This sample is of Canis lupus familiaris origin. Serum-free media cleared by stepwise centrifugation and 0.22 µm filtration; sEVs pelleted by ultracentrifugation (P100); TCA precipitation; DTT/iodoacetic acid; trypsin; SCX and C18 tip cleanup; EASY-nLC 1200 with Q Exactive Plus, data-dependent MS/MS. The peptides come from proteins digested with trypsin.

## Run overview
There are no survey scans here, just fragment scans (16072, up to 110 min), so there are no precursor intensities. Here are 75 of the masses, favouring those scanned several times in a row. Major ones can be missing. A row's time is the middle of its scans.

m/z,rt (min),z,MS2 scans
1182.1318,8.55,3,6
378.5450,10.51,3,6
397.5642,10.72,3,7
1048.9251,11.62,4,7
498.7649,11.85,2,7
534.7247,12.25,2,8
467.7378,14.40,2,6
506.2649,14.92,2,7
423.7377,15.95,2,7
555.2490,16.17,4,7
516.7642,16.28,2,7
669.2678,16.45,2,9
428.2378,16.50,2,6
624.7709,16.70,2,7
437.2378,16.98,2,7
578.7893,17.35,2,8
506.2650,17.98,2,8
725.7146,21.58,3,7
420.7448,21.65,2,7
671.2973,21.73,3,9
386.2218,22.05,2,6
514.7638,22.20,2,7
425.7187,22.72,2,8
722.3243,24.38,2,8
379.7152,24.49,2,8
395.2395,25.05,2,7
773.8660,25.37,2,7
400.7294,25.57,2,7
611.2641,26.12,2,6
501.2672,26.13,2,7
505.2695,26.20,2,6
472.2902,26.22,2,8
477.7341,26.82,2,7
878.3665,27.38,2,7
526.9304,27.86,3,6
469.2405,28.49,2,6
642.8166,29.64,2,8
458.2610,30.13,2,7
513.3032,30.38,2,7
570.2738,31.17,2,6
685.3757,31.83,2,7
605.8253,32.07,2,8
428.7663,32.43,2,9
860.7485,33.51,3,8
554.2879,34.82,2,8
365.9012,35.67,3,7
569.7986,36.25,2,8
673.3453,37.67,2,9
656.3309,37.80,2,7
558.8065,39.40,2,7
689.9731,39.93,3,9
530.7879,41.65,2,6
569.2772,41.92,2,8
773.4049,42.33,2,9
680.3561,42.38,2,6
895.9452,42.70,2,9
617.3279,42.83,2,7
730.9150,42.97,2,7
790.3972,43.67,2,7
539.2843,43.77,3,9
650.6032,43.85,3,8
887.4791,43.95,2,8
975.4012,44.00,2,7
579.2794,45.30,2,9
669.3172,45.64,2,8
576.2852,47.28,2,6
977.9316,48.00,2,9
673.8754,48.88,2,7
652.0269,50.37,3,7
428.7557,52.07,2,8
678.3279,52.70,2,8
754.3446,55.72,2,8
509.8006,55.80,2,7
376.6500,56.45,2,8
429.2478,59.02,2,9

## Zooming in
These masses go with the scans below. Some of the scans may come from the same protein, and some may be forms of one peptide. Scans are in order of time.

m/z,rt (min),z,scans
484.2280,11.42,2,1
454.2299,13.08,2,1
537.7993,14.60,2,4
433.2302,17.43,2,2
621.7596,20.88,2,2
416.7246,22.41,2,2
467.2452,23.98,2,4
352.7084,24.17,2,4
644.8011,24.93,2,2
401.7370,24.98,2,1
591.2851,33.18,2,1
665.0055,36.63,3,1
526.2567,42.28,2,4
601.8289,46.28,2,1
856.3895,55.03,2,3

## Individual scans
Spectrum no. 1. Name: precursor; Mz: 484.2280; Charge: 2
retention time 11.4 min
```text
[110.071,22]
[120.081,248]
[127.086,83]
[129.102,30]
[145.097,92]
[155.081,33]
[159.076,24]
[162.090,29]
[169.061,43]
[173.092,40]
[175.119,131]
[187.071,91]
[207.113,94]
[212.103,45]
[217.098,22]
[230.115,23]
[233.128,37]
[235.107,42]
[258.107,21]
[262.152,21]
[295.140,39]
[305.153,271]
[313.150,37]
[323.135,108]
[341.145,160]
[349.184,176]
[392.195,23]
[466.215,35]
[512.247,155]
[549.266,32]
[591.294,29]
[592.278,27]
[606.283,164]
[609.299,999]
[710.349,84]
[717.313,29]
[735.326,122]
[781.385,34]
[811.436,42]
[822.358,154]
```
Ranking:
1. EGATPYSSR, probability 99%
Protein: Sodium- and chloride-dependent taurine transporter (SLC6A6, Q00589)
Fragment annotation:
609.299	y5
305.153	y5^2
349.184	y3
341.145	b4-H2O
512.247	y4
175.119	y1
145.097	internal-AT-CO
187.071	b2
710.349	y6
169.061	b2-H2O
173.092	internal-AT
781.385	y7
155.081	internal-AT-H2O
591.294	y5-H2O
592.278	y5-NH3
159.076	a2
230.115	a3
258.107	b3
262.152	y2

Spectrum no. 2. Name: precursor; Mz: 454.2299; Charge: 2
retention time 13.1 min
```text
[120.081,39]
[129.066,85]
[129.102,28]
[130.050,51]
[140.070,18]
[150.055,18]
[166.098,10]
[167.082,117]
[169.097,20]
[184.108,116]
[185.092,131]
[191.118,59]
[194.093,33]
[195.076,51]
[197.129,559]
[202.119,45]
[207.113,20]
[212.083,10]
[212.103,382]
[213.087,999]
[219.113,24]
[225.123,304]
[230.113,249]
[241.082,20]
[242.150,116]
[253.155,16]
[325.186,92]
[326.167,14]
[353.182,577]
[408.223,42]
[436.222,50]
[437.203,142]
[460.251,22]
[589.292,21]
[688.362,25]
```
Ranking: no peptide assigned

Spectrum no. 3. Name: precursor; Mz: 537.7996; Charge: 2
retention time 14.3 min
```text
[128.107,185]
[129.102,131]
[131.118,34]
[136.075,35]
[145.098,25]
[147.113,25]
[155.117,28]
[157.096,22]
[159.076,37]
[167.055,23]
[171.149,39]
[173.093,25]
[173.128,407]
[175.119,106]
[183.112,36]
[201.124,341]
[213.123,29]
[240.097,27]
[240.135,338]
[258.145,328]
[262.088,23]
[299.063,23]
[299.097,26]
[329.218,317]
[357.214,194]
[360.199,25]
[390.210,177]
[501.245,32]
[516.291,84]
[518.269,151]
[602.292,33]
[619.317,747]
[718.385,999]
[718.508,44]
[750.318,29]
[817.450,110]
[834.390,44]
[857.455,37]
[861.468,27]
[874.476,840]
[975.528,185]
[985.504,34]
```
Ranking:
1. VTGVVTQGASR, probability 99%
Protein: Hyaluronan and proteoglycan link protein 3 (MFGE8, A0A8P0P7S2)
Fragment annotation:
718.385	y7
874.476	y9
619.317	y6
173.128	a2
201.124	b2
240.135	b3-H2O
258.145	b3
329.218	a4
357.214	b4
975.528	y10
390.210	y4
518.269	y5
129.102	internal-GV-CO
817.450	y8
175.119	y1
159.076	internal-TG
857.455	y9-NH3
183.112	b2-H2O
602.292	y6-NH3
501.245	y5-NH3
157.096	internal-GV

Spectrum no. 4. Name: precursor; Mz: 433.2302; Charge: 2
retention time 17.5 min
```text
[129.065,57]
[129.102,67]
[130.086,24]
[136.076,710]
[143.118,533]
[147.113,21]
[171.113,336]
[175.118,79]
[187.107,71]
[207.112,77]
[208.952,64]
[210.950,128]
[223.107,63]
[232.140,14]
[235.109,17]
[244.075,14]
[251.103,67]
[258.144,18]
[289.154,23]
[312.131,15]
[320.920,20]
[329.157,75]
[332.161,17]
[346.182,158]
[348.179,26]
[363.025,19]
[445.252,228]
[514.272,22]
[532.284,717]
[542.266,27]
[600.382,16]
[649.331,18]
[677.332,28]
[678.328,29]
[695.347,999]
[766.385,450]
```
Ranking:
1. VAYSVNGR, probability 99%
Protein: Hyaluronan and proteoglycan link protein 3 (MFGE8, A0A8P0P7S2)
Fragment annotation:
695.347	y6
532.284	y5
136.076	Imm-Y
143.118	a2
766.385	y7
171.113	b2
445.252	y4
346.182	y3
175.118	y1
207.112	internal-AY-CO
329.157	y3-NH3
187.107	internal-SV
251.103	internal-YS
223.107	internal-YS-CO
678.328	y6-NH3
677.332	y6-H2O
348.179	y6^2
514.272	y5-H2O
235.109	internal-AY
232.140	y2

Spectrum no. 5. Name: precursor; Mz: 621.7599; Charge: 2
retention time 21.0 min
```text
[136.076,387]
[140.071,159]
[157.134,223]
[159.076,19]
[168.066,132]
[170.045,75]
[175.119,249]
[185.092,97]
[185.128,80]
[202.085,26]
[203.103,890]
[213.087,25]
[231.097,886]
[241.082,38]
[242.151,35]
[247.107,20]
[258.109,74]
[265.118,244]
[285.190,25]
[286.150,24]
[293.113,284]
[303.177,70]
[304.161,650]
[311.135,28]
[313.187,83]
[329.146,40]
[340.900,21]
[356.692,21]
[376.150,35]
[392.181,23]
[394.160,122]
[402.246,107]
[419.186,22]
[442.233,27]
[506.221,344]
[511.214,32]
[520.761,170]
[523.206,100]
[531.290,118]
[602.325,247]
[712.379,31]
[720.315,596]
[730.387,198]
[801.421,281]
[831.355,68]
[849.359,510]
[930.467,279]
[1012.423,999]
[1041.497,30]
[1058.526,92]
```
Ranking:
1. TEYEVDSDER, probability 99%
Protein: Basigin (BSG, A0A8P0PQH6)
Fragment annotation:
1012.423	y8
203.103	a2
231.097	b2
304.161	y2
720.315	y6
849.359	y7
136.076	Imm-Y
506.221	y4
293.113	internal-EY
175.119	y1
265.118	internal-EY-CO
394.160	b3
523.206	b4
831.355	y7-H2O
376.150	b3-H2O
213.087	b2-H2O
286.150	y2-H2O
392.181	internal-YEV
419.186	y3
Further peaks fit a co-eluting peptide: ALQEAQAEVQR, charge 2, m/z 621.83; its peaks: b2 185.128, y2 303.177, b3 313.187, y3 402.246, b4 442.233, y4 531.290, y5 602.325, y6 730.387, y7 801.421, y8 930.467, y9 1058.526

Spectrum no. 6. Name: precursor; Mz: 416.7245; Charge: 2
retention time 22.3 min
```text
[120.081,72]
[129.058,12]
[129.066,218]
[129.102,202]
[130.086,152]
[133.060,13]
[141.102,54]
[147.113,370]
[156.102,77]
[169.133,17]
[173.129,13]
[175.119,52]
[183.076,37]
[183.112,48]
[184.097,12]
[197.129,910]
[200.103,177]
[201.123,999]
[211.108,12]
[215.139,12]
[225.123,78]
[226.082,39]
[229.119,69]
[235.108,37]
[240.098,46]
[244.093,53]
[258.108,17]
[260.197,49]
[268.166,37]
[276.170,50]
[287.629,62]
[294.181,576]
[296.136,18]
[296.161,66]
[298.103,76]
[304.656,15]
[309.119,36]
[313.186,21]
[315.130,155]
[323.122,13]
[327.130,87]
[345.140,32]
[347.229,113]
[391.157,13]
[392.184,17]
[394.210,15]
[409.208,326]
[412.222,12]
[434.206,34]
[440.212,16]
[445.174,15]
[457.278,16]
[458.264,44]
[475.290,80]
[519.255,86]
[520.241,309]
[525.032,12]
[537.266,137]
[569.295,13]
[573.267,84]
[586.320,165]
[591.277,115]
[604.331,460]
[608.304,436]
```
Ranking:
1. DIEQSIK, probability 75%
2. DLEQSIK, probability 20%
Protein: Annexin (ANXA4, A0A8C0P162)
Fragment annotation (top candidate):
201.123	a2
604.331	y5
147.113	y1
129.102	y1-H2O
586.320	y5-H2O
130.086	y1-NH3
347.229	y3
327.130	internal-EQS-H2O
475.290	y4
229.119	b2
260.197	y2
458.264	y4-NH3
345.140	internal-EQS
457.278	y4-H2O
211.108	b2-H2O

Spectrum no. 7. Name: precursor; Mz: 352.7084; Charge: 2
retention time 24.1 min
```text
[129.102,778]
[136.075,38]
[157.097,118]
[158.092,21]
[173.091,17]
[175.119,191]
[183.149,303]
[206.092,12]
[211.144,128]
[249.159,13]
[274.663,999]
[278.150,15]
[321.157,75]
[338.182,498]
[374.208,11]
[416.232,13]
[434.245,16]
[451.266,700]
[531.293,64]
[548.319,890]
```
Ranking: none found

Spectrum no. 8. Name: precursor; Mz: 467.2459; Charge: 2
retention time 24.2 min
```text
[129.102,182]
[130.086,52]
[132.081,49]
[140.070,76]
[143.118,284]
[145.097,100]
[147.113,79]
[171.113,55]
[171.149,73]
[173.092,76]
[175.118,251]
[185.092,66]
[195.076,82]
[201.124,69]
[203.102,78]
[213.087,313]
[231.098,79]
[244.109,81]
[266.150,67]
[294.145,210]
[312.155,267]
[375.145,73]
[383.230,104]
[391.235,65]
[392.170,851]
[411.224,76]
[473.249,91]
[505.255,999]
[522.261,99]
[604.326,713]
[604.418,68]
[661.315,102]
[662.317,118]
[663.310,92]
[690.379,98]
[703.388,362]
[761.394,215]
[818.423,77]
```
Ranking:
1. ETVVLGC[+57.0215]R, probability 99%
Protein: Basigin (BSG, A0A8P0PQH6)
Fragment annotation:
505.255	y4
392.170	y3
604.326	y5
703.388	y6
213.087	b2-H2O
143.118	internal-LG-CO
312.155	b3-H2O
175.118	y1
231.098	b2
203.102	a2
411.224	b4-H2O
375.145	y3-NH3
201.124	internal-TV
171.113	internal-LG

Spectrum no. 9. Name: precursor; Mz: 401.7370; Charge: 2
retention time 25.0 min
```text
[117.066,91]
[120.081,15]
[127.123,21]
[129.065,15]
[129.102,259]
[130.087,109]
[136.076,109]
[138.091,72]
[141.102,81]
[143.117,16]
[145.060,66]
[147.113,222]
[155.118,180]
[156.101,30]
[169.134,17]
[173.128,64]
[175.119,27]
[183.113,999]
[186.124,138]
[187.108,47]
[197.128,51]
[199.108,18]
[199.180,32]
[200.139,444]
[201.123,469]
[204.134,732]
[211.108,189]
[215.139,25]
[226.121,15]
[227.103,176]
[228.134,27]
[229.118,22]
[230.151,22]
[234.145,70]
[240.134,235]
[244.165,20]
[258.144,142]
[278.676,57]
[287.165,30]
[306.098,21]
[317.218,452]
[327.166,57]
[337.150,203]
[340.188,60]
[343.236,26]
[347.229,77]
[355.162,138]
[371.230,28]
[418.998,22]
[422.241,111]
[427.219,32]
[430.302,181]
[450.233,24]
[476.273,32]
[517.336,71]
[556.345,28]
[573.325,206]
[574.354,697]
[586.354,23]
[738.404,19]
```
Ranking:
1. EVGSIIGK, probability 98%
Protein: Poly(rC) binding protein 1 (PCBP1, A0A8C0P1E8)
Fragment annotation:
204.134	y2
574.354	y6
201.123	a2
317.218	y3
129.102	y1-H2O
147.113	y1
211.108	b2-H2O
430.302	y4
258.144	a3
355.162	b4-H2O
186.124	y2-H2O
130.087	y1-NH3
117.066	internal-GS-CO
517.336	y5
145.060	internal-GS
278.676	y6-H2O^2
187.108	y2-NH3
556.345	y6-H2O
371.230	internal-GSII
229.118	b2

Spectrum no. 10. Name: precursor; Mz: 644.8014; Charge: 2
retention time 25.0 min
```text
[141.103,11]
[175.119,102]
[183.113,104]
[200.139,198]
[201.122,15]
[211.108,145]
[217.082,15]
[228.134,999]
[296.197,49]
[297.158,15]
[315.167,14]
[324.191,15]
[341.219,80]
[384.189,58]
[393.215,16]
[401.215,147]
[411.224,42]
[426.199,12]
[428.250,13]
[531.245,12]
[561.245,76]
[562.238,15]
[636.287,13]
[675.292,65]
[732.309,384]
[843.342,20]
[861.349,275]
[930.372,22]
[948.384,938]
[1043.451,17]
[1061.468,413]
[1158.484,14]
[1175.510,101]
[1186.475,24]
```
Ranking:
1. INISEGNC[+57.0215]PER, probability 99%
Protein: Poly(rC) binding protein 1 (PCBP1, A0A8C0P1E8)
Fragment annotation:
228.134	b2
948.384	y8
1061.468	y9
732.309	y6
861.349	y7
200.139	a2
401.215	y3
211.108	b2-NH3
183.113	internal-IS-H2O
175.119	y1
1175.510	y10
341.219	b3
561.245	y4
675.292	y5
384.189	y3-NH3
411.224	b4-NH3
930.372	y8-H2O
843.342	y7-H2O
1043.451	y9-H2O
297.158	internal-NIS-H2O
217.082	internal-SE
324.191	b3-NH3
201.122	internal-IS
315.167	internal-NIS
1158.484	y10-NH3
428.250	b4
636.287	prec-NH3^2

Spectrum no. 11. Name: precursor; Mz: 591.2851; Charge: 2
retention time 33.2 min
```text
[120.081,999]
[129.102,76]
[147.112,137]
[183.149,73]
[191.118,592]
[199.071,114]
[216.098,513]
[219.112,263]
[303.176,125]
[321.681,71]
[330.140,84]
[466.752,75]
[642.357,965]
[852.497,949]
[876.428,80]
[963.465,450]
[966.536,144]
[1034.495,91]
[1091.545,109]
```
Ranking:
1. FASGGC[+57.0215]DNLIK, probability 90%
Protein: Protein SEC13 homolog (SEC13, A0A8C0M9X9)
Fragment annotation:
120.081	Imm-F
191.118	a2
963.465	y9
219.112	b2
147.112	y1
1034.495	y10
876.428	y8
129.102	y1-H2O
Further peaks fit a co-eluting peptide: TNNPLPLEQR, charge 2, m/z 591.32; its peaks: b2 216.098, y2 303.176, b3 330.140, y5 642.357, y7 852.497, y8 966.536

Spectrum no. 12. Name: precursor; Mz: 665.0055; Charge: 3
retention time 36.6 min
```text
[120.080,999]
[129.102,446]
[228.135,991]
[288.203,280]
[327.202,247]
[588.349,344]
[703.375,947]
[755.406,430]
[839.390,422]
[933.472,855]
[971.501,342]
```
Ranking:
1. GGTVKPASGFSATEDAQTLR, probability 90%
Protein: Annexin (ANXA4, A0A8C0P162)
Fragment annotation:
120.080	Imm-F
703.375	y6
933.472	y8
755.406	b9
588.349	y5
971.501	b11-H2O
288.203	y2

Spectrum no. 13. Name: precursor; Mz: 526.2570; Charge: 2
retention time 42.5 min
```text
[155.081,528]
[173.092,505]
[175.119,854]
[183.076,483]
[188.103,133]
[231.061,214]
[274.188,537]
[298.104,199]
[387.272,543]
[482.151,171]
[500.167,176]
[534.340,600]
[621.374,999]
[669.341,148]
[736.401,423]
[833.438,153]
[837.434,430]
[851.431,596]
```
Ranking:
1. EADDSFLVR, probability 99%
Protein: CD82 antigen (CD82, A0A8C0PDY6)
Fragment annotation:
621.374	y5
175.119	y1
534.340	y4
851.431	y7
387.272	y3
274.188	y2
173.092	a2
183.076	b2-H2O
736.401	y6
231.061	internal-DD
298.104	b3-H2O
500.167	b5-H2O

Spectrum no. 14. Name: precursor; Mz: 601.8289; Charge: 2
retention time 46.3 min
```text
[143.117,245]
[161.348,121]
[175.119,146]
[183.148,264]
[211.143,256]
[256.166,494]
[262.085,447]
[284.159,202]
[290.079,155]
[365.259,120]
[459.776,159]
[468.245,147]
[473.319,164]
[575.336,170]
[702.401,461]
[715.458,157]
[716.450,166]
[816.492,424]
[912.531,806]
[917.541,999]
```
Ranking: no peptide assigned

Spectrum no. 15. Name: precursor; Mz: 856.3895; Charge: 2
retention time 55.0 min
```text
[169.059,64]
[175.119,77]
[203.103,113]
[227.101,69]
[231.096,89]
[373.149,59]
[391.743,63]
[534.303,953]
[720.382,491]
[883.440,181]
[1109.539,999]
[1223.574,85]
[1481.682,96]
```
Ranking:
1. TESGNNPEYWPVYR, probability 99%
Protein: CD82 antigen (CD82, A0A8C0PDY6)
Fragment annotation:
1109.539	y8
534.303	y4
720.382	y5
883.440	y6
203.103	a2
1481.682	y12
231.096	b2
1223.574	y9
175.119	y1
227.101	internal-PE
373.149	internal-SGNN

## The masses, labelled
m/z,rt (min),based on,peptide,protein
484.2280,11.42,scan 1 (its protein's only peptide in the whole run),EGATPYSSR,SLC6A6 (rests on one peptide)
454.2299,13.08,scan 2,unknown,-
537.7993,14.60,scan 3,VTGVVTQGASR,MFGE8
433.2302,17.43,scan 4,VAYSVNGR,MFGE8
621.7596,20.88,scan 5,TEYEVDSDER,BSG
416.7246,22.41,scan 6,DIEQSIK (I or L uncertain),ANXA4
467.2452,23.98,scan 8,ETVVLGC[+57.0215]R,BSG
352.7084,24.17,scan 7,unknown,-
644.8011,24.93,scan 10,INISEGNC[+57.0215]PER,PCBP1
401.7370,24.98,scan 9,EVGSIIGK,PCBP1
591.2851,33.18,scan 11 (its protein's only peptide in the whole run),FASGGC[+57.0215]DNLIK,SEC13 (rests on one peptide)
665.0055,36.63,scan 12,GGTVKPASGFSATEDAQTLR,ANXA4
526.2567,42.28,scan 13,EADDSFLVR,CD82
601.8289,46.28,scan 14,unknown,-
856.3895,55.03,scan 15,TESGNNPEYWPVYR,CD82

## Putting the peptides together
- Scans 3 and 4: 2 peptides of Hyaluronan and proteoglycan link protein 3 (MFGE8, A0A8P0P7S2). These scans cover residues 226-236 and 248-255 of its 476 residues.
- Scans 5 and 8: 2 peptides of Basigin (BSG, A0A8P0PQH6). These scans cover residues 72-81 and 120-127 of its 317 residues.
- Scans 6 and 12: 2 peptides of Annexin (ANXA4, A0A8C0P162). These scans cover residues 5-24 and 263-269 of its 363 residues.
- Scans 9 and 10: 2 peptides of Poly(rC) binding protein 1 (PCBP1, A0A8C0P1E8). These scans cover residues 24-31 and 47-57 of its 356 residues.
- Scans 13 and 15: 2 peptides of CD82 antigen (CD82, A0A8C0PDY6). These scans cover residues 484-492 and 504-517 of its 571 residues.